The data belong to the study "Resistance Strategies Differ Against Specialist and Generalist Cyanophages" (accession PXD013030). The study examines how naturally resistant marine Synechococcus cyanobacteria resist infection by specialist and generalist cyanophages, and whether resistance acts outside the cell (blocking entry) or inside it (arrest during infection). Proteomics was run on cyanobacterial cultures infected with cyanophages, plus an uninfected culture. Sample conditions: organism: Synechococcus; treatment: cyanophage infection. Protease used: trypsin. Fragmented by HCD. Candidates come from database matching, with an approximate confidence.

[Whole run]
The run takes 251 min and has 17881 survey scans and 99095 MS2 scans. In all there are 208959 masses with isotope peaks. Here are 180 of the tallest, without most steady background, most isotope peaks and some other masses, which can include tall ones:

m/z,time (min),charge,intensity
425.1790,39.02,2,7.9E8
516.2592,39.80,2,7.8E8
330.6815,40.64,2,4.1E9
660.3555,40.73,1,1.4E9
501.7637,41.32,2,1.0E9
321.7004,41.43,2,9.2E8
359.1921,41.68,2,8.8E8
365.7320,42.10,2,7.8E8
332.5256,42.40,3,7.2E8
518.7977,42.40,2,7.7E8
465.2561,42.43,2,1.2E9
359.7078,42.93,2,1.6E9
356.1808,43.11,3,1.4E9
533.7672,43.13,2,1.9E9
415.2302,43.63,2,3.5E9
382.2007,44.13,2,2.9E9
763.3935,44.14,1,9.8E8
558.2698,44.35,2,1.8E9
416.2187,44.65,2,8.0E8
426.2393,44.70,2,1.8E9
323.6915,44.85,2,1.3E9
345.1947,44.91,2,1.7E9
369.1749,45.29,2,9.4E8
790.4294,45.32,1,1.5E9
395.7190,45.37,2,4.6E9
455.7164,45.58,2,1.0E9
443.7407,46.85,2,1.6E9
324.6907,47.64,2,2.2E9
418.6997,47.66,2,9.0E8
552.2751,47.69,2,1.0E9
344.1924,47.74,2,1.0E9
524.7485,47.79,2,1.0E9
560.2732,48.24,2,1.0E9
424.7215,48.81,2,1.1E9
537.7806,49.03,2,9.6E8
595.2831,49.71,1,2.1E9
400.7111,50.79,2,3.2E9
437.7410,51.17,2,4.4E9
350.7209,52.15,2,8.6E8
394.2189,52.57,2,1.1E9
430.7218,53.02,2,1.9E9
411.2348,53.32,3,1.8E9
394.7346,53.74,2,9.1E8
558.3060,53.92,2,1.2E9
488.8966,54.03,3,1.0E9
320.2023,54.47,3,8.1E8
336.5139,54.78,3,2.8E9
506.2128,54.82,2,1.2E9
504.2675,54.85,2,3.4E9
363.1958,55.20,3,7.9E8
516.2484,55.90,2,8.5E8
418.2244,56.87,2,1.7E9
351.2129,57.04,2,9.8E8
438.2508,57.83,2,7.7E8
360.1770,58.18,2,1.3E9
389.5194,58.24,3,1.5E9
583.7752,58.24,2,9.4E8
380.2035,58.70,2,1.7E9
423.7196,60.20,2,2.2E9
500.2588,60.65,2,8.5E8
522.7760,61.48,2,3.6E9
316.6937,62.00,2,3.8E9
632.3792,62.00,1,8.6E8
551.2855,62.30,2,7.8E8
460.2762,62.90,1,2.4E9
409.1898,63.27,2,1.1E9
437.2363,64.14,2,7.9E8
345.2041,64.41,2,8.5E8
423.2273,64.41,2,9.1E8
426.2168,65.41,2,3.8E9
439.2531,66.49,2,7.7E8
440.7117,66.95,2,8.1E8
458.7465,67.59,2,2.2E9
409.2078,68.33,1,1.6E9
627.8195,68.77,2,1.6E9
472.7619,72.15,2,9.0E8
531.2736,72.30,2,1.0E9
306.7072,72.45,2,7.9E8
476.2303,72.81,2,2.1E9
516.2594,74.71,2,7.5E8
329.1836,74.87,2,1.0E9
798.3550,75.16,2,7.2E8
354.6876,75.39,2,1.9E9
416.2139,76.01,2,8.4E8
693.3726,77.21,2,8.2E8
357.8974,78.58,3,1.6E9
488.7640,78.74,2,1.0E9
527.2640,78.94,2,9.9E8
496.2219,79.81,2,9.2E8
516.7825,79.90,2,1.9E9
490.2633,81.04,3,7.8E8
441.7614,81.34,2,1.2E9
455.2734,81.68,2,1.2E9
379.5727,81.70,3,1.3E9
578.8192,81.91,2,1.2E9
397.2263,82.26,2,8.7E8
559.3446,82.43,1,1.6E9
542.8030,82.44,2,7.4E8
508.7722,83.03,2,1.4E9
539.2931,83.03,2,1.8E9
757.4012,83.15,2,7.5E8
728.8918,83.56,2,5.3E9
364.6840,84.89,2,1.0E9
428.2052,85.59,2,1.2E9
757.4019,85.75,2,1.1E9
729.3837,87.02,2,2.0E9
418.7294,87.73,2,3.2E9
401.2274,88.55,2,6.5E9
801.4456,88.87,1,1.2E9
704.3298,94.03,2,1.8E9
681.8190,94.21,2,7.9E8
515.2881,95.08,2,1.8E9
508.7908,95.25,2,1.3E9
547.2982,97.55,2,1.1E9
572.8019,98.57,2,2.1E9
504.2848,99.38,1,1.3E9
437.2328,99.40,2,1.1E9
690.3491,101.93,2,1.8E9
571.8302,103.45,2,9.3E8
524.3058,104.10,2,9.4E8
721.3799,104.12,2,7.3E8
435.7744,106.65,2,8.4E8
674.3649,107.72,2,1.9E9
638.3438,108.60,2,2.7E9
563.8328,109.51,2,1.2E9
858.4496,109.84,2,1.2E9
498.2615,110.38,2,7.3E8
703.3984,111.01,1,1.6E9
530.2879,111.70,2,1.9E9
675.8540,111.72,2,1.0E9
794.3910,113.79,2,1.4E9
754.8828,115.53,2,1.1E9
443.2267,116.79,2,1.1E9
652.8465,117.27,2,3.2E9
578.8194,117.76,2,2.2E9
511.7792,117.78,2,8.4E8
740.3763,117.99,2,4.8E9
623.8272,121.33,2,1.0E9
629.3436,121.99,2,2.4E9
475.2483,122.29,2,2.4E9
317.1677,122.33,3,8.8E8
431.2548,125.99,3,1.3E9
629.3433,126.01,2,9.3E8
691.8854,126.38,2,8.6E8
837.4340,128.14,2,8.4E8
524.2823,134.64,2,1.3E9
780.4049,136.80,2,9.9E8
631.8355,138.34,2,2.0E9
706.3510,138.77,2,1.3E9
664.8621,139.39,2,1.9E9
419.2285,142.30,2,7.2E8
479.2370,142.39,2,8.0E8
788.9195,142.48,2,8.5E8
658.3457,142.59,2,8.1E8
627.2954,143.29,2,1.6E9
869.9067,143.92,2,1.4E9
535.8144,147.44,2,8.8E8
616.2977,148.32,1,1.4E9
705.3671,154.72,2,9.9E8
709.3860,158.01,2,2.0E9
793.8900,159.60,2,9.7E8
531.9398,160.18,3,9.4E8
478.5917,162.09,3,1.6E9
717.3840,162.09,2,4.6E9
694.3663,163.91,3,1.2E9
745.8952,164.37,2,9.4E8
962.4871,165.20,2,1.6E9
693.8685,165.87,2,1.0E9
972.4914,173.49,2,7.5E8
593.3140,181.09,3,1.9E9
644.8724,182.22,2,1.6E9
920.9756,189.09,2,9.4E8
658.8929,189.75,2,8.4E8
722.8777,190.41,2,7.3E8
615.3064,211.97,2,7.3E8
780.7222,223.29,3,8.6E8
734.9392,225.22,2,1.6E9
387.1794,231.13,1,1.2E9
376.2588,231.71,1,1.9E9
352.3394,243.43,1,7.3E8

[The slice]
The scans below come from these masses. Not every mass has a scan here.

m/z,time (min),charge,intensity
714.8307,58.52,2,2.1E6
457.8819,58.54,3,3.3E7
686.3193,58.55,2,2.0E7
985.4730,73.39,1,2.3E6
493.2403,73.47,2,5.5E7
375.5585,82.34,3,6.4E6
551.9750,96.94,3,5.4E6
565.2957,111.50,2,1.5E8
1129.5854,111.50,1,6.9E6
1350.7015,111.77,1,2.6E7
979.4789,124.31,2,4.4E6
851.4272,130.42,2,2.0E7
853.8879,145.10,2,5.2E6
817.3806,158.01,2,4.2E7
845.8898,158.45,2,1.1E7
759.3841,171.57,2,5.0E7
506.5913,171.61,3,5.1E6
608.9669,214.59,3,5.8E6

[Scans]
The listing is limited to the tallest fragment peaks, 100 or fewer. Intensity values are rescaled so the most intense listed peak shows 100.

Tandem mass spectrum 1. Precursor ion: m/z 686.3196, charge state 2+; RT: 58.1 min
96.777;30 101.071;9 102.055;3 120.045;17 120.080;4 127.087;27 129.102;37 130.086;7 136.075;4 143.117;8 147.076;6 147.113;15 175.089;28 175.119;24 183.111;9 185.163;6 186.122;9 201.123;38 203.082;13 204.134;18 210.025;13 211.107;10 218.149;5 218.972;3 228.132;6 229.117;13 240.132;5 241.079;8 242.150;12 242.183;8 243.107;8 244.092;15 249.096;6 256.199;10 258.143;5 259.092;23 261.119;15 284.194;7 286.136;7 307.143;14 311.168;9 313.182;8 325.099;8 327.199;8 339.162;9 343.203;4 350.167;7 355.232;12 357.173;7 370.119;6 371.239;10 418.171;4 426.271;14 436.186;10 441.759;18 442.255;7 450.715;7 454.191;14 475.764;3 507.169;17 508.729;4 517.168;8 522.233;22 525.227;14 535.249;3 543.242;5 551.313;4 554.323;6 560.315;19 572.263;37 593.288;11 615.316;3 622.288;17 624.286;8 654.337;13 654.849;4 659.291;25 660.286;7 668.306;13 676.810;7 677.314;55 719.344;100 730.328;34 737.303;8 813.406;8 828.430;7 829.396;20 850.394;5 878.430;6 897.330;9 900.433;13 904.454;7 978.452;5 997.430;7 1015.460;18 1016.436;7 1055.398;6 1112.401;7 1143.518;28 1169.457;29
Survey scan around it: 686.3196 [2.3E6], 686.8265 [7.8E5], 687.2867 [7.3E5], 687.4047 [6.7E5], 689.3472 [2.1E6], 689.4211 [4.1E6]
Peptide call: EVGADAVAHGC[Carbamidomethyl]TGK
Certainty: 0.99
Ion assignments:
  102.055 a1
  129.102 y1-H2O
  130.086 y1-NH3
  147.113 y1
  186.122 y2-H2O
  201.123 a2
  204.134 y2
  211.107 b2-H2O
  228.132 internal VGA
  229.117 b2
  242.150 internal AVA
  244.092 internal GAD
  258.143 a3
  286.136 b3
  339.162 b4-H2O
  357.173 b4
  450.715 y9^2
  454.191 b5-H2O
  522.233 y5
  525.227 b6-H2O
  543.242 b6
  572.263 y12^2
  659.291 y6
  677.314 precursor-H2O^2
  730.328 y7
  829.396 y8
  900.433 y9
  1015.460 y10
  1143.518 y12

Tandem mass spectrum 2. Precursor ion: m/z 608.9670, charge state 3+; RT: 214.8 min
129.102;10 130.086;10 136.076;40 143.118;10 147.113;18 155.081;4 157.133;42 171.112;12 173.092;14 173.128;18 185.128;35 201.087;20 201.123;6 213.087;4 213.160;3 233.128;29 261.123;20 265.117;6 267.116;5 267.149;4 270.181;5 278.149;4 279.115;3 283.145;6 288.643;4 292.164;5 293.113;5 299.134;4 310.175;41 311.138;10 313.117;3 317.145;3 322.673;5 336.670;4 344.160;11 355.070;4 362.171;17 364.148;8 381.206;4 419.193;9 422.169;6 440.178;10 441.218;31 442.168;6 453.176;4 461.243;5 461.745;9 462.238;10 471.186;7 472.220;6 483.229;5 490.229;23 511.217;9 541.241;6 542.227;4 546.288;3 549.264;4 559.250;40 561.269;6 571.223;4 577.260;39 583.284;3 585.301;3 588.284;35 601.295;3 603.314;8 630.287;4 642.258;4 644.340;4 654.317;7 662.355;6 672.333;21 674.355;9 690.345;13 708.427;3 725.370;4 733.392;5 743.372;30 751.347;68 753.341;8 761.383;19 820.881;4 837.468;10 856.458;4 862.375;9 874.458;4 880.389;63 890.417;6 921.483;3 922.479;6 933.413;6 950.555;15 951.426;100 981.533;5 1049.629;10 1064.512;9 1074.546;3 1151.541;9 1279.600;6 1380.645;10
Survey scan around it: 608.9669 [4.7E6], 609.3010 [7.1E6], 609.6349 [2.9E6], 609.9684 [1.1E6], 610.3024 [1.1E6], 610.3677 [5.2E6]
Peptide call: LAPYTGASIAEYFMYK
Certainty: 0.99
Ion assignments:
  129.102 y1-H2O
  130.086 y1-NH3
  136.076 imm Y
  147.113 y1
  157.133 a2
  173.092 internal AE-CO
  173.128 internal SI-CO
  185.128 b2
  201.087 internal AE
  201.123 internal SI
  233.128 internal PY-CO
  261.123 internal PY
  265.117 internal YT
  279.115 internal FM
  283.145 internal YF-CO
  292.164 y2-H2O
  293.113 internal EY
  310.175 y2
  311.138 internal YF
  317.145 internal TGAS
  344.160 internal PYT-H2O
  362.171 internal PYT
  364.148 internal AEY
  419.193 internal PYTG
  422.169 internal EYF-H2O
  440.178 internal EYF
  441.218 y3
  490.229 internal PYTGA
  511.217 internal AEYF
  546.288 b5
  571.223 internal EYFM
  577.260 internal PYTGAS
  585.301 b6-H2O
  588.284 y4
  603.314 b6
  674.355 b7
  743.372 b8-H2O
  751.347 y5
  761.383 b8
  820.881 y14^2
  856.458 b9-H2O
  862.375 y6-H2O
  874.458 b9
  880.389 y6
  933.413 y7-H2O
  951.426 y7
  1064.512 y8
  1074.546 b11
  1151.541 y9
  1279.600 y11
  1380.645 y12

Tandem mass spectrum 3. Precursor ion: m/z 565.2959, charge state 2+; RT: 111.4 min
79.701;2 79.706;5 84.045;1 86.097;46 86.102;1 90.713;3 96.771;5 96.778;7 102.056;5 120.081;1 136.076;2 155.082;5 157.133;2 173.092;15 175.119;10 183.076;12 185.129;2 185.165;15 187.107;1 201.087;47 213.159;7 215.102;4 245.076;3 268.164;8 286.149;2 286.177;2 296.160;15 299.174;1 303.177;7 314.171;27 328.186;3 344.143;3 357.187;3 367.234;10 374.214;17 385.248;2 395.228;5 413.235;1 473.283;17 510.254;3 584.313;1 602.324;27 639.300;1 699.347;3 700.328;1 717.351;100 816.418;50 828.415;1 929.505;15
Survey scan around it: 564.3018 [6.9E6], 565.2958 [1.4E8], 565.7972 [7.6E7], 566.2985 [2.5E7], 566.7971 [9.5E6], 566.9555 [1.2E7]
Peptide call: EALVDEVAQR
Certainty: 0.99
Ion assignments:
  84.045 imm E-H2O
  86.097 imm L/I
  102.056 a1
  157.133 internal AL-CO
  173.092 a2
  175.119 y1
  183.076 b2-H2O
  185.129 internal AL
  185.165 internal LV-CO
  187.107 internal VD-CO
  201.087 b2
  213.159 internal LV
  215.102 internal VD
  245.076 internal DE
  286.149 y2-NH3
  286.177 a3
  296.160 b3-H2O
  303.177 y2
  314.171 b3
  328.186 internal LVD
  344.143 internal VDE
  357.187 y3-NH3
  374.214 y3
  395.228 b4-H2O
  413.235 b4
  473.283 y4
  510.254 b5-H2O
  584.313 y5-H2O
  602.324 y5
  639.300 b6-H2O
  699.347 y6-H2O
  700.328 y6-NH3
  717.351 y6
  816.418 y7
  929.505 y8

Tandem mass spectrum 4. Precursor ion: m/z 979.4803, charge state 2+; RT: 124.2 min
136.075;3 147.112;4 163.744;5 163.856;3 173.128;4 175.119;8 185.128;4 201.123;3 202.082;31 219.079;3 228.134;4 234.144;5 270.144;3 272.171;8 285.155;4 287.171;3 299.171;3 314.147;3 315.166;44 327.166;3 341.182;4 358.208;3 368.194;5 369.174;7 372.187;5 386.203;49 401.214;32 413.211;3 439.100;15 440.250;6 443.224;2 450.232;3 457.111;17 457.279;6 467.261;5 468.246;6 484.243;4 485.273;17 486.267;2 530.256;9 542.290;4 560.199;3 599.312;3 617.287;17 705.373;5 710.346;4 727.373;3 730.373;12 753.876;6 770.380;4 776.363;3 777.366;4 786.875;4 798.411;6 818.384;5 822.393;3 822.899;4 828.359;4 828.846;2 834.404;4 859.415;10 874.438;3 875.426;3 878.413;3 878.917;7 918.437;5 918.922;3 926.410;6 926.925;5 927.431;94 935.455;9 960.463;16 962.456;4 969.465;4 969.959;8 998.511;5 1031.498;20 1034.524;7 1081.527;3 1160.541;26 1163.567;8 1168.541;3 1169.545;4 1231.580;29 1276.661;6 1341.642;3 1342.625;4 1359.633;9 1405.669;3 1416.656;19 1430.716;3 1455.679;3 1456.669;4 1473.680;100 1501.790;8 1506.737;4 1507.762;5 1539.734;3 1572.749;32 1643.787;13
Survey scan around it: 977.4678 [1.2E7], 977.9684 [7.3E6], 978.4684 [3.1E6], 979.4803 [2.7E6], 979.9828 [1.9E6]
Peptide call: SNLAVGGQAEATELSEPER
Certainty: 0.99
Ion assignments:
  173.128 internal LS-CO
  175.119 y1
  185.128 internal LA
  201.123 internal LS
  202.082 b2
  228.134 internal NL
  285.155 internal AVGG
  287.171 a3
  299.171 internal NLA
  314.147 internal GGQA
  315.166 b3
  358.208 a4
  368.194 b4-H2O
  369.174 b4-NH3
  386.203 b4
  401.214 y3
  457.279 a5
  467.261 b5-H2O
  468.246 b5-NH3
  485.273 b5
  530.256 y4
  542.290 b6
  599.312 b7
  617.287 y5
  710.346 b8-NH3
  727.373 b8
  730.373 y6
  786.875 y15^2
  798.411 b9
  822.393 y16^2
  822.899 y16^2 13C
  859.415 y7
  960.463 y8
  1031.498 y9
  1081.527 b12-H2O
  1160.541 y10
  1231.580 y11
  1359.633 y12
  1416.656 y13
  1455.679 y14-H2O
  1473.680 y14
  1539.734 b16-H2O
  1572.749 y15
  1643.787 y16

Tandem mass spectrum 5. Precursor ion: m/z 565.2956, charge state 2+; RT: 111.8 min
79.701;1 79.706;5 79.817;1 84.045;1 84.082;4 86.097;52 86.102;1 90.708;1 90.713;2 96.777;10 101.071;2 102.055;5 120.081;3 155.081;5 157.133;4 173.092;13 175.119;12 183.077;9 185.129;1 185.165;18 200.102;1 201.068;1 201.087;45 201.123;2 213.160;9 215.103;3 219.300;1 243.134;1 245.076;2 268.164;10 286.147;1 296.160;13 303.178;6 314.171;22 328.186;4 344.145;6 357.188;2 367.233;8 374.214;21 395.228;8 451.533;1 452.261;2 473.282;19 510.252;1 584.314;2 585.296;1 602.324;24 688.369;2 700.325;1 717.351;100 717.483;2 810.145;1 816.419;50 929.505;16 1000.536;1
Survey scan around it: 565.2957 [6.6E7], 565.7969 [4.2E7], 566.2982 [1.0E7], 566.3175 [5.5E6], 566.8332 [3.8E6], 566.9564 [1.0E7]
The same precursor as scan 3 and at about the same time. The peaks in common include that scan's y1, y2, y3, y4, y5, y6, y7 and y8.
Peptide call: EALVDEVAQR
Certainty: 0.99
Ion assignments:
  84.045 imm E-H2O
  86.097 imm L/I
  101.071 imm Q
  102.055 a1
  157.133 internal AL-CO
  173.092 a2
  175.119 y1
  183.077 b2-H2O
  185.129 internal AL
  185.165 internal LV-CO
  200.102 internal AQ
  201.087 b2
  213.160 internal LV
  215.103 internal VD
  245.076 internal DE
  286.147 y2-NH3
  296.160 b3-H2O
  303.178 y2
  314.171 b3
  328.186 internal LVD
  344.145 internal VDE
  357.188 y3-NH3
  374.214 y3
  395.228 b4-H2O
  473.282 y4
  510.252 b5-H2O
  584.314 y5-H2O
  585.296 y5-NH3
  602.324 y5
  700.325 y6-NH3
  717.351 y6
  816.419 y7
  929.505 y8
  1000.536 y9

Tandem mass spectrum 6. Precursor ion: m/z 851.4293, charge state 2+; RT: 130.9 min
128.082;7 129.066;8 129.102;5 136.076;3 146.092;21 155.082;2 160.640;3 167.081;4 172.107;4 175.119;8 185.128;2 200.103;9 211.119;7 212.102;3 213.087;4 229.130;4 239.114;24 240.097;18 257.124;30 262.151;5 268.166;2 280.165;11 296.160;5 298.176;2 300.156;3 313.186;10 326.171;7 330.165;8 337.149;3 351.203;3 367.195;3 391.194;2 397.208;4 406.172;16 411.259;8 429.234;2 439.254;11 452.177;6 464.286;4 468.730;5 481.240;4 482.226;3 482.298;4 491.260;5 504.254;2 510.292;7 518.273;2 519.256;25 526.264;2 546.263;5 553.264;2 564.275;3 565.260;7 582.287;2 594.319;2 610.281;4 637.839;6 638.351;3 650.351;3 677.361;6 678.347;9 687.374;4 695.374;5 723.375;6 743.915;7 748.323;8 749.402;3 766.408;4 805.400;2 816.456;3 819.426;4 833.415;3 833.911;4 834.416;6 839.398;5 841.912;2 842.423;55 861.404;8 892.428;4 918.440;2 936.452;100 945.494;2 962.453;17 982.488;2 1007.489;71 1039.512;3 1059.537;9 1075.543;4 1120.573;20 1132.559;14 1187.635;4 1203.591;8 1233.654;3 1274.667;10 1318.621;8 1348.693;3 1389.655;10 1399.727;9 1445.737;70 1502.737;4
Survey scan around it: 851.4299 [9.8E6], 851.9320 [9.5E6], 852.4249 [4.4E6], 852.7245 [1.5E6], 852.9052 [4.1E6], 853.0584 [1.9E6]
Peptide call: QAIADAGLTISDANADR
Certainty: 0.90
Ion assignments:
  172.107 a2
  175.119 y1
  200.103 b2
  257.124 internal ANA
  296.160 b3-NH3
  300.156 internal IAD
  313.186 b3
  367.195 b4-NH3
  481.240 b5-H2O
  482.226 b5-NH3
  546.263 y5
  553.264 b6-NH3
  610.281 b7-NH3
  748.323 y7
  842.423 precursor-H2O^2
  861.404 y8
  962.453 y9
  1075.543 y10
  1132.559 y11
  1203.591 y12
  1318.621 y13
  1389.655 y14
  1502.737 y15

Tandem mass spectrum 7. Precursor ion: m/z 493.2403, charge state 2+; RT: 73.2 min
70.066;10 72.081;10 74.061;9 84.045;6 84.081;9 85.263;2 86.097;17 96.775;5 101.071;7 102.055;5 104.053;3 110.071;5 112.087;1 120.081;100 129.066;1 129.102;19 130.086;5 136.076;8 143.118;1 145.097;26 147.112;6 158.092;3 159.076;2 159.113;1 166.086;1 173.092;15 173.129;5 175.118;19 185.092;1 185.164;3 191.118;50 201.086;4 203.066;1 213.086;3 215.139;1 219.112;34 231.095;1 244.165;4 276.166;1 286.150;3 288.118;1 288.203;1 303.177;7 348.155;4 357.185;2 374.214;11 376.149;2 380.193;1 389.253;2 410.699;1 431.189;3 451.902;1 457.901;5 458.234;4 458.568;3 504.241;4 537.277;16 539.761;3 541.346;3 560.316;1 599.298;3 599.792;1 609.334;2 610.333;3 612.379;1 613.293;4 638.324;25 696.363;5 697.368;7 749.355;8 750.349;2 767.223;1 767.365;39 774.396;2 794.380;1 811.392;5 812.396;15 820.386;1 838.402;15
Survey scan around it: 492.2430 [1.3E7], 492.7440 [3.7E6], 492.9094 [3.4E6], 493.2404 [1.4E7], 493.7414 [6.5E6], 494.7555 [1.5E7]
Peptide call: FAETYAQR
Certainty: 0.99
Ion assignments:
  74.061 imm T
  84.045 imm E-H2O
  101.071 imm Q
  102.055 imm E
  112.087 imm R-NH3
  120.081 imm F
  136.076 imm Y
  158.092 y1-NH3
  175.118 y1
  191.118 a2
  201.086 internal AE
  213.086 internal ET-H2O
  219.112 b2
  231.095 internal ET
  286.150 y2-NH3
  303.177 y2
  348.155 b3
  357.185 y3-NH3
  374.214 y3
  410.699 y7-H2O^2
  431.189 b4-H2O
  537.277 y4
  638.324 y5
  749.355 y6-H2O
  767.365 y6
  820.386 y7-H2O
  838.402 y7
Another precursor seems to contribute: TADSGYLTR (2+, m/z 492.24): b2 173.092, y2 276.166, b3 288.118, y3 389.253, y5 609.334, y6 696.363, y7 811.392

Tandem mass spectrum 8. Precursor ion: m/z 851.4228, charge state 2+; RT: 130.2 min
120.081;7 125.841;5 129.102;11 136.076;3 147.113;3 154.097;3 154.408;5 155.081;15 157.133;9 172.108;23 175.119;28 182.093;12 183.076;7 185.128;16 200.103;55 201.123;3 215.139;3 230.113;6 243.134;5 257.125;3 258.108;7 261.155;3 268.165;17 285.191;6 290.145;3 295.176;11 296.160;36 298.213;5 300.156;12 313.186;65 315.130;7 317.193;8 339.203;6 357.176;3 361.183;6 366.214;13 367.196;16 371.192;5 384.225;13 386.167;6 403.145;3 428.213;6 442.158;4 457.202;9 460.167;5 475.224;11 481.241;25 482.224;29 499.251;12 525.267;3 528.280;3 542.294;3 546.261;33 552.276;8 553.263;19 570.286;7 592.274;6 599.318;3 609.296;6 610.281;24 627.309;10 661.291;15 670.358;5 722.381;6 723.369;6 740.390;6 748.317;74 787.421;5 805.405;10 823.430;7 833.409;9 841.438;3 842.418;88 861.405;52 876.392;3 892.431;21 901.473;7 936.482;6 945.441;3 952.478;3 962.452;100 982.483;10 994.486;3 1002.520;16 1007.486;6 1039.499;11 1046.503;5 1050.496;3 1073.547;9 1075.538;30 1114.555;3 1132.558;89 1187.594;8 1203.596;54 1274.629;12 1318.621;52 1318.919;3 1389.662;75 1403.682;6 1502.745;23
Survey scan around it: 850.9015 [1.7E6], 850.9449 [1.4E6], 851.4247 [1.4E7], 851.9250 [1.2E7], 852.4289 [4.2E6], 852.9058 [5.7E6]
Same precursor as scan 6. The peaks in common include scan 6's y8, y9, y10, y11, y12, y13, y14 and y15.
Peptide call: QAIADAGLTISDANADR
Certainty: 0.99
Ion assignments:
  157.133 internal AI-CO
  172.108 a2
  175.119 y1
  182.093 b2-H2O
  183.076 b2-NH3
  185.128 internal AI
  200.103 b2
  201.123 internal IS
  215.139 internal LT
  257.125 internal ANA
  258.108 internal ADA
  285.191 a3
  290.145 y2
  295.176 b3-H2O
  296.160 b3-NH3
  300.156 internal IAD
  313.186 b3
  315.130 internal ADAG
  357.176 internal DAGL
  361.183 y3
  366.214 b4-H2O
  367.196 b4-NH3
  371.192 internal AIAD
  384.225 b4
  475.224 y4
  481.241 b5-H2O
  482.224 b5-NH3
  499.251 b5
  542.294 a6
  546.261 y5
  552.276 b6-H2O
  553.263 b6-NH3
  570.286 b6
  599.318 a7
  609.296 b7-H2O
  610.281 b7-NH3
  627.309 b7
  661.291 y6
  722.381 b8-H2O
  723.369 b8-NH3
  740.390 b8
  748.317 y7
  823.430 b9-H2O
  841.438 b9
  842.418 precursor-H2O^2
  861.405 y8
  962.452 y9
  1075.538 y10
  1114.555 y11-H2O
  1132.558 y11
  1203.596 y12
  1318.621 y13
  1389.662 y14
  1502.745 y15

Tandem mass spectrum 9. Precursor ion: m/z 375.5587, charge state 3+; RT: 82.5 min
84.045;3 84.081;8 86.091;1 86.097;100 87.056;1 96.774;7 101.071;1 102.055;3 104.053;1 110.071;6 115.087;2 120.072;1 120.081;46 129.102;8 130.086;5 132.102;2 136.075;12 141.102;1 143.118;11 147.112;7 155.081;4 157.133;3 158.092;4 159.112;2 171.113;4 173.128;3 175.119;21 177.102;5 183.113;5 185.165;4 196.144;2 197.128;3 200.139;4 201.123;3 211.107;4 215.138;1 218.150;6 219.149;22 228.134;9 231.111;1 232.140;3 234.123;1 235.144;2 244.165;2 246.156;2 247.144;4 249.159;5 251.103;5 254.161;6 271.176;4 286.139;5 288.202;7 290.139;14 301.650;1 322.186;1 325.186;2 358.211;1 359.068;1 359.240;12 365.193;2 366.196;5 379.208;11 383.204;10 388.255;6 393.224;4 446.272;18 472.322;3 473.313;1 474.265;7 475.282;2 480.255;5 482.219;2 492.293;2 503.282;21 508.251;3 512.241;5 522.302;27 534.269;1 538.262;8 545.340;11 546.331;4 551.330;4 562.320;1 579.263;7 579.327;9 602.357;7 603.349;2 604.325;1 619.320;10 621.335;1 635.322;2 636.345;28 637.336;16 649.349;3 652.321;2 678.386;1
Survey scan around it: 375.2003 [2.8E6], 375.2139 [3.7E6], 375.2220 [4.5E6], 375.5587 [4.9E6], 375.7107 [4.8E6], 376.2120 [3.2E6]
Peptide call: RPEPVVASLR via the M+1 peak
Certainty: 0.99
Ion assignments:
  84.045 imm E-H2O
  86.097 imm L/I
  102.055 imm E
  158.092 y1-NH3
  175.119 y1
  254.161 b2
  271.176 y2-NH3
  288.202 y2
  358.211 y3-NH3
  365.193 b3-H2O
  383.204 b3
  446.272 y4
  480.255 b4
  545.340 y5
  551.330 a5
  579.327 b5
  678.386 b6

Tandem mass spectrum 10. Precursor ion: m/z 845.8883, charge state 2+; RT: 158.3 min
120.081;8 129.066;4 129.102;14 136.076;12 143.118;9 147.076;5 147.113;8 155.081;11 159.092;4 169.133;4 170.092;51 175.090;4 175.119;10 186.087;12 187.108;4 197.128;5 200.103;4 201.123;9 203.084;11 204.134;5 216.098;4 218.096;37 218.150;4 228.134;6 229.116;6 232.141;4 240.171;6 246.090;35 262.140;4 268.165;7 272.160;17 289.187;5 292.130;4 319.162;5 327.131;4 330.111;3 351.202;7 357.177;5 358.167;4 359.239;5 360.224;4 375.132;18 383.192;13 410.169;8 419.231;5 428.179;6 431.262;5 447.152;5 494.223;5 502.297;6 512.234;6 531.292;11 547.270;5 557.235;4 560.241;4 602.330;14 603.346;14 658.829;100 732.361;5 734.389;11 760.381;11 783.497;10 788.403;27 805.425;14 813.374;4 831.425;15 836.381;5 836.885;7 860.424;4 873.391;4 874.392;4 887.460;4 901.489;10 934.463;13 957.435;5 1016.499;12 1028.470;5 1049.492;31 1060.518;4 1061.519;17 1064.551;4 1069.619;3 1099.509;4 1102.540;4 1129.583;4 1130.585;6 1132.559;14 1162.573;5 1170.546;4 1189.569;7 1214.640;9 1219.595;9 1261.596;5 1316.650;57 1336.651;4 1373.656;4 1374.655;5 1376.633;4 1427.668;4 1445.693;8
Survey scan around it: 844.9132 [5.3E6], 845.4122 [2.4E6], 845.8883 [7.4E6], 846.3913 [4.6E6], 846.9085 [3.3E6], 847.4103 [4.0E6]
Peptide call: [Carbamidomethyl]-GMEPGIDEAMTAAAAAK
Certainty: 0.60
Other contenders: GM[Carbamidomethyl]EPGIDEAMTAAAAAK (confidence 0.10)
These differ only in where the modification sits.
Ion assignments, assuming the first:
  129.102 y1-H2O
  147.113 y1
  155.081 internal PG
  175.090 internal AM-CO
  201.123 y2-NH3
  203.084 internal AM
  218.096 a2
  218.150 y2
  229.116 internal ID
  246.090 b2
  268.165 internal PGI
  272.160 y3-NH3
  289.187 y3
  360.224 y4
  375.132 b3
  383.192 internal PGID
  431.262 y5
  447.152 internal DEAM
  502.297 y6
  512.234 internal PGIDE
  603.346 y7
  658.829 y14^2
  734.389 y8
  788.403 y9-NH3
  805.425 y9
  836.885 precursor-H2O^2
  934.463 y10
  1049.492 y11
  1162.573 y12
  1219.595 y13
  1316.650 y14
  1445.693 y15

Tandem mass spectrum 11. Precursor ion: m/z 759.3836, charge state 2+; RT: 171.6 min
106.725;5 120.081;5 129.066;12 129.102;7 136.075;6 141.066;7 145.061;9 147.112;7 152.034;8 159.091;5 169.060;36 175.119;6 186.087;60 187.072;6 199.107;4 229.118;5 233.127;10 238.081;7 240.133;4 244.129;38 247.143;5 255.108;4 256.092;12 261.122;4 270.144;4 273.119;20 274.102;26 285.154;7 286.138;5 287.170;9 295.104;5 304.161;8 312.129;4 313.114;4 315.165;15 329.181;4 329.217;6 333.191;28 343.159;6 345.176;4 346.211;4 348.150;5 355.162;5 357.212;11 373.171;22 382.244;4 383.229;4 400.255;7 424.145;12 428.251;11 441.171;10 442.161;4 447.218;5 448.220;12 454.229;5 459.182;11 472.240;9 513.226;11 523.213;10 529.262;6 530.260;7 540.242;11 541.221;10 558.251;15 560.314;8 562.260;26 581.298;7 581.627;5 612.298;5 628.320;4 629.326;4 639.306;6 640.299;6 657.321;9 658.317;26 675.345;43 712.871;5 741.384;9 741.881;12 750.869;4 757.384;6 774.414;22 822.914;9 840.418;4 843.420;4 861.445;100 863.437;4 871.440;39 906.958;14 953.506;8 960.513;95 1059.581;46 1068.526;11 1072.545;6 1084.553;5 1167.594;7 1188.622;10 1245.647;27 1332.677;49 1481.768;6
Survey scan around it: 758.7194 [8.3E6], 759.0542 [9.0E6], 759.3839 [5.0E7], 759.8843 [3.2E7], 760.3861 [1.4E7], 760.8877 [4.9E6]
Peptide call: GQSGEVVSVLNDWK
Certainty: 0.99
Ion assignments:
  129.102 y1-H2O
  145.061 internal SG
  147.112 y1
  159.091 imm W
  169.060 b2-NH3
  186.087 b2
  187.072 internal GE
  229.118 internal EV
  255.108 b3-H2O
  256.092 b3-NH3
  273.119 b3
  274.102 internal SGE
  286.138 internal GEV
  312.129 b4-H2O
  313.114 b4-NH3
  333.191 y2
  343.159 internal LND
  373.171 internal SGEV
  441.171 b5-H2O
  448.220 y3
  459.182 b5
  540.242 b6-H2O
  541.221 b6-NH3
  558.251 b6
  562.260 y4
  629.326 a7
  639.306 b7-H2O
  640.299 b7-NH3
  657.321 b7
  658.317 y5-NH3
  675.345 y5
  750.869 precursor-NH3^2
  757.384 y6-NH3
  774.414 y6
  843.420 b9
  861.445 y7
  960.513 y8
  1059.581 y9
  1188.622 y10
  1245.647 y11
  1332.677 y12

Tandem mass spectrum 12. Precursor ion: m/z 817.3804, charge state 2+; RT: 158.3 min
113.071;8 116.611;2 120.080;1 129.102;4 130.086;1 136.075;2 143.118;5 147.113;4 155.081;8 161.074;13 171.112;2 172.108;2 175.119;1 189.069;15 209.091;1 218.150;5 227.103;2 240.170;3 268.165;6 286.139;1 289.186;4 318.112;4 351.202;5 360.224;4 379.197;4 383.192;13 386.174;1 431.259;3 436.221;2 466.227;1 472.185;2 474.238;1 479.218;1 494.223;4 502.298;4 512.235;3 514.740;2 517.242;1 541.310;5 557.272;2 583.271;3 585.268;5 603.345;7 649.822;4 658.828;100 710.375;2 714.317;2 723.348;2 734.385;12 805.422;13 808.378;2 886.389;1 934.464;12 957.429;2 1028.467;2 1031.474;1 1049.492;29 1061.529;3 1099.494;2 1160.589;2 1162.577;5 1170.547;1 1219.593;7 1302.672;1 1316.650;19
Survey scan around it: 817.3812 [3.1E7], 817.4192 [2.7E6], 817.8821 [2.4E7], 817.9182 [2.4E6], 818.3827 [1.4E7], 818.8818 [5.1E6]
Peptide call: GMEPGIDEAMTAAAAAK
Certainty: 0.99
Ion assignments:
  129.102 y1-H2O
  130.086 y1-NH3
  143.118 internal GI-CO
  147.113 y1
  155.081 internal PG
  161.074 a2
  171.112 internal GI
  189.069 b2
  209.091 internal EP-H2O
  218.150 y2
  227.103 internal EP
  268.165 internal PGI
  286.139 internal GID
  289.186 y3
  318.112 b3
  360.224 y4
  383.192 internal PGID
  431.259 y5
  472.185 b5
  502.298 y6
  512.235 internal PGIDE
  557.272 a6
  583.271 internal PGIDEA
  585.268 b6
  603.345 y7
  649.822 y14-H2O^2
  658.828 y14^2
  723.348 y15^2
  734.385 y8
  805.422 y9
  808.378 precursor-H2O^2
  934.464 y10
  1031.474 y11-H2O
  1049.492 y11
  1162.577 y12
  1219.593 y13
  1316.650 y14

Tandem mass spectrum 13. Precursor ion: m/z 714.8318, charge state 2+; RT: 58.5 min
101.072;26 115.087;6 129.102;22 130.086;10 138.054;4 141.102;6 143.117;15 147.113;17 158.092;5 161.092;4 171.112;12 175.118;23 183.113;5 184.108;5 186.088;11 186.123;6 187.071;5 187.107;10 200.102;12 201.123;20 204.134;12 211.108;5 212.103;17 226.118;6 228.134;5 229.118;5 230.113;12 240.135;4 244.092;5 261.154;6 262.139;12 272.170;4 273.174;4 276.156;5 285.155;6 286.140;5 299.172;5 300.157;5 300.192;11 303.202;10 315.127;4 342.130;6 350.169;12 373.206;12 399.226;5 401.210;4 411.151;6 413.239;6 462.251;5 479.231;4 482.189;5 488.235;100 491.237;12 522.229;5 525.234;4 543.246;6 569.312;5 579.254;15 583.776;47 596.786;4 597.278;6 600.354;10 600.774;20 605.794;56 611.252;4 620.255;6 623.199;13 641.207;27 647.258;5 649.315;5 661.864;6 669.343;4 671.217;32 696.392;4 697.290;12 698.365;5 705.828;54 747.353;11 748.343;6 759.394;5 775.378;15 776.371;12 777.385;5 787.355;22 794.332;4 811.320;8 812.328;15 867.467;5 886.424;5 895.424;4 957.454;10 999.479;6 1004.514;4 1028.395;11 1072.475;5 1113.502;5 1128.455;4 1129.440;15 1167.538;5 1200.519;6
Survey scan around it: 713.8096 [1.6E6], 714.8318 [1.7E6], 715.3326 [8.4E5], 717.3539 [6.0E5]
Peptide call: EVGADAVAH[Carbamidomethyl]GC[Carbamidomethyl]TGK
Certainty: 0.35
Ion assignments:
  129.102 y1-H2O
  130.086 y1-NH3
  147.113 y1
  186.123 y2-H2O
  187.107 y2-NH3
  201.123 a2
  204.134 y2
  211.108 b2-H2O
  228.134 internal VGA
  229.118 b2
  244.092 internal GAD
  286.140 b3
  315.127 internal GADA
  479.231 y9^2
  522.229 y5
  525.234 b6-H2O
  543.246 b6
  600.774 y12^2
  705.828 precursor-H2O^2
  787.355 y7
  886.424 y8
  957.454 y9
  1072.475 y10
  1200.519 y12

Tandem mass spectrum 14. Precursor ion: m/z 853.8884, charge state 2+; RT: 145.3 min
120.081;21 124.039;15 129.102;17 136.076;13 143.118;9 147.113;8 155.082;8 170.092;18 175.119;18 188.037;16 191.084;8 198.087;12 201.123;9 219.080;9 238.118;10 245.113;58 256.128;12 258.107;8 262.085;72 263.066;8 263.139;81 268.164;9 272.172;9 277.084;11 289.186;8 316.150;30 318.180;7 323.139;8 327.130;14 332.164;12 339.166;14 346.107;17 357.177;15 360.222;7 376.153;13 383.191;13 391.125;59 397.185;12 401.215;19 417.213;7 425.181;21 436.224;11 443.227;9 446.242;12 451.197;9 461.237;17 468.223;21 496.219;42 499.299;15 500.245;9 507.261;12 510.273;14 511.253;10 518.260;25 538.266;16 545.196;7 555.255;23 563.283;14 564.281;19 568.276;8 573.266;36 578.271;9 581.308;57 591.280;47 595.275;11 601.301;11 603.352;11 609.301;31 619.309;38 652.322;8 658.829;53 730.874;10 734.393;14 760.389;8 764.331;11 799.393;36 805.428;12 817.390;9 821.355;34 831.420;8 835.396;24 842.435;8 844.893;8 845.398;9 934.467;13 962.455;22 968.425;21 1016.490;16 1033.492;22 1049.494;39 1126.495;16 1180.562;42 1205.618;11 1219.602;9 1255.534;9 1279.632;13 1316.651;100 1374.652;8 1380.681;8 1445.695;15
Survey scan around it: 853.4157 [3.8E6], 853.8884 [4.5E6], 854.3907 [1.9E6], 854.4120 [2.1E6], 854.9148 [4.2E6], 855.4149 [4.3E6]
Against scan 12, this peptide measures about 73.02 Da heavier. Shared peaks include scan 12's y7, y8, y9, y10, y11, y13, y14 and y14^2. Moved by the same mass: that scan's b2 to 262.085, b3 to 391.125, b5 to 545.196.
Peptide call: [Carbamidomethyl]-GM[Oxidation]EPGIDEAMTAAAAAK
Certainty: 0.90
Ion assignments:
  129.102 y1-H2O
  147.113 y1
  198.087 b2-CH4SO
  201.123 y2-NH3
  262.085 b2
  268.164 internal PGI
  289.186 y3
  327.130 b3-CH4SO
  360.222 y4
  383.191 internal PGID
  391.125 b3
  545.196 b5
  601.301 y13-H2O^2
  603.352 y7
  658.829 y14^2
  734.393 y8
  805.428 y9
  844.893 precursor-H2O^2
  845.398 precursor-H2O^2 13C
  934.467 y10
  1049.494 y11
  1219.602 y13
  1316.651 y14
  1445.695 y15

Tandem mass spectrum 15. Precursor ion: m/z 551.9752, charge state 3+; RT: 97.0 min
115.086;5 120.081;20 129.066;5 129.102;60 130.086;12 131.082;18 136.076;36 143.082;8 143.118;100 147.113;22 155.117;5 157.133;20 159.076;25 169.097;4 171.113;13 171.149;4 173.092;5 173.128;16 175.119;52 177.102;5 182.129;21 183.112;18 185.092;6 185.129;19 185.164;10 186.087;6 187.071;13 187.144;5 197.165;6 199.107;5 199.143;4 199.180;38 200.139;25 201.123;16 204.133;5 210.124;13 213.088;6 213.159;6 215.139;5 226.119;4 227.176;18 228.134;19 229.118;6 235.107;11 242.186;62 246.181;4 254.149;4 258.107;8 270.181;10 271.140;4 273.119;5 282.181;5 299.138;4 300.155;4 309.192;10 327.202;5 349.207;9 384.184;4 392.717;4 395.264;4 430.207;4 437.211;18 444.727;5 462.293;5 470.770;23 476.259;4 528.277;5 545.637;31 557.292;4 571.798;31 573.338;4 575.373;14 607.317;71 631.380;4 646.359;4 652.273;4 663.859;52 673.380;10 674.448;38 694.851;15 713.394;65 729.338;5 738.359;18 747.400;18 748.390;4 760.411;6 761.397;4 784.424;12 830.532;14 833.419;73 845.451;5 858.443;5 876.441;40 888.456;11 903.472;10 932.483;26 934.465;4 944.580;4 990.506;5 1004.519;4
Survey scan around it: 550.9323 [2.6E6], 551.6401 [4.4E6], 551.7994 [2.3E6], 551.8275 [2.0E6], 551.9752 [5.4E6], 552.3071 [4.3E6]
Peptide call: QVVIASDRPPSQISR via the M+1 peak
Certainty: 0.99
Ion assignments:
  175.119 y1
  200.139 a2
  210.124 b2-H2O
  228.134 b2
  309.192 b3-H2O
  327.202 b3
  392.717 y7^2
  470.770 y8^2
  528.277 y9^2
  545.637 precursor-H2O^3
  571.798 y10^2
  607.317 y11^2
  663.859 y12^2
  784.424 y7

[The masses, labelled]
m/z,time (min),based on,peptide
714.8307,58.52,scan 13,EVGADAVAH[Carbamidomethyl]GC[Carbamidomethyl]TGK (only a guess)
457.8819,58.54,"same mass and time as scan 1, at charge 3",EVGADAVAHGC[Carbamidomethyl]TGK
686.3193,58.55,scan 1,EVGADAVAHGC[Carbamidomethyl]TGK
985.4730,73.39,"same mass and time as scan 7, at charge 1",FAETYAQR
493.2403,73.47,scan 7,FAETYAQR
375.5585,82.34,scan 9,RPEPVVASLR via the M+1 peak
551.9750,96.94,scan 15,QVVIASDRPPSQISR via the M+1 peak
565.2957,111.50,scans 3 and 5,EALVDEVAQR
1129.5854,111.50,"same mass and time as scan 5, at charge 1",EALVDEVAQR
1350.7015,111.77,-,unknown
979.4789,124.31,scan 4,SNLAVGGQAEATELSEPER
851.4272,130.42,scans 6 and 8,QAIADAGLTISDANADR
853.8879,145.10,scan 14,[Carbamidomethyl]-GM[Oxidation]EPGIDEAMTAAAAAK
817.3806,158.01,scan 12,GMEPGIDEAMTAAAAAK
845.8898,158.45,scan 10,[Carbamidomethyl]-GMEPGIDEAMTAAAAAK (uncertain)
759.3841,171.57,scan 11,GQSGEVVSVLNDWK
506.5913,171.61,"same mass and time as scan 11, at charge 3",GQSGEVVSVLNDWK
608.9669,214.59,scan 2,LAPYTGASIAEYFMYK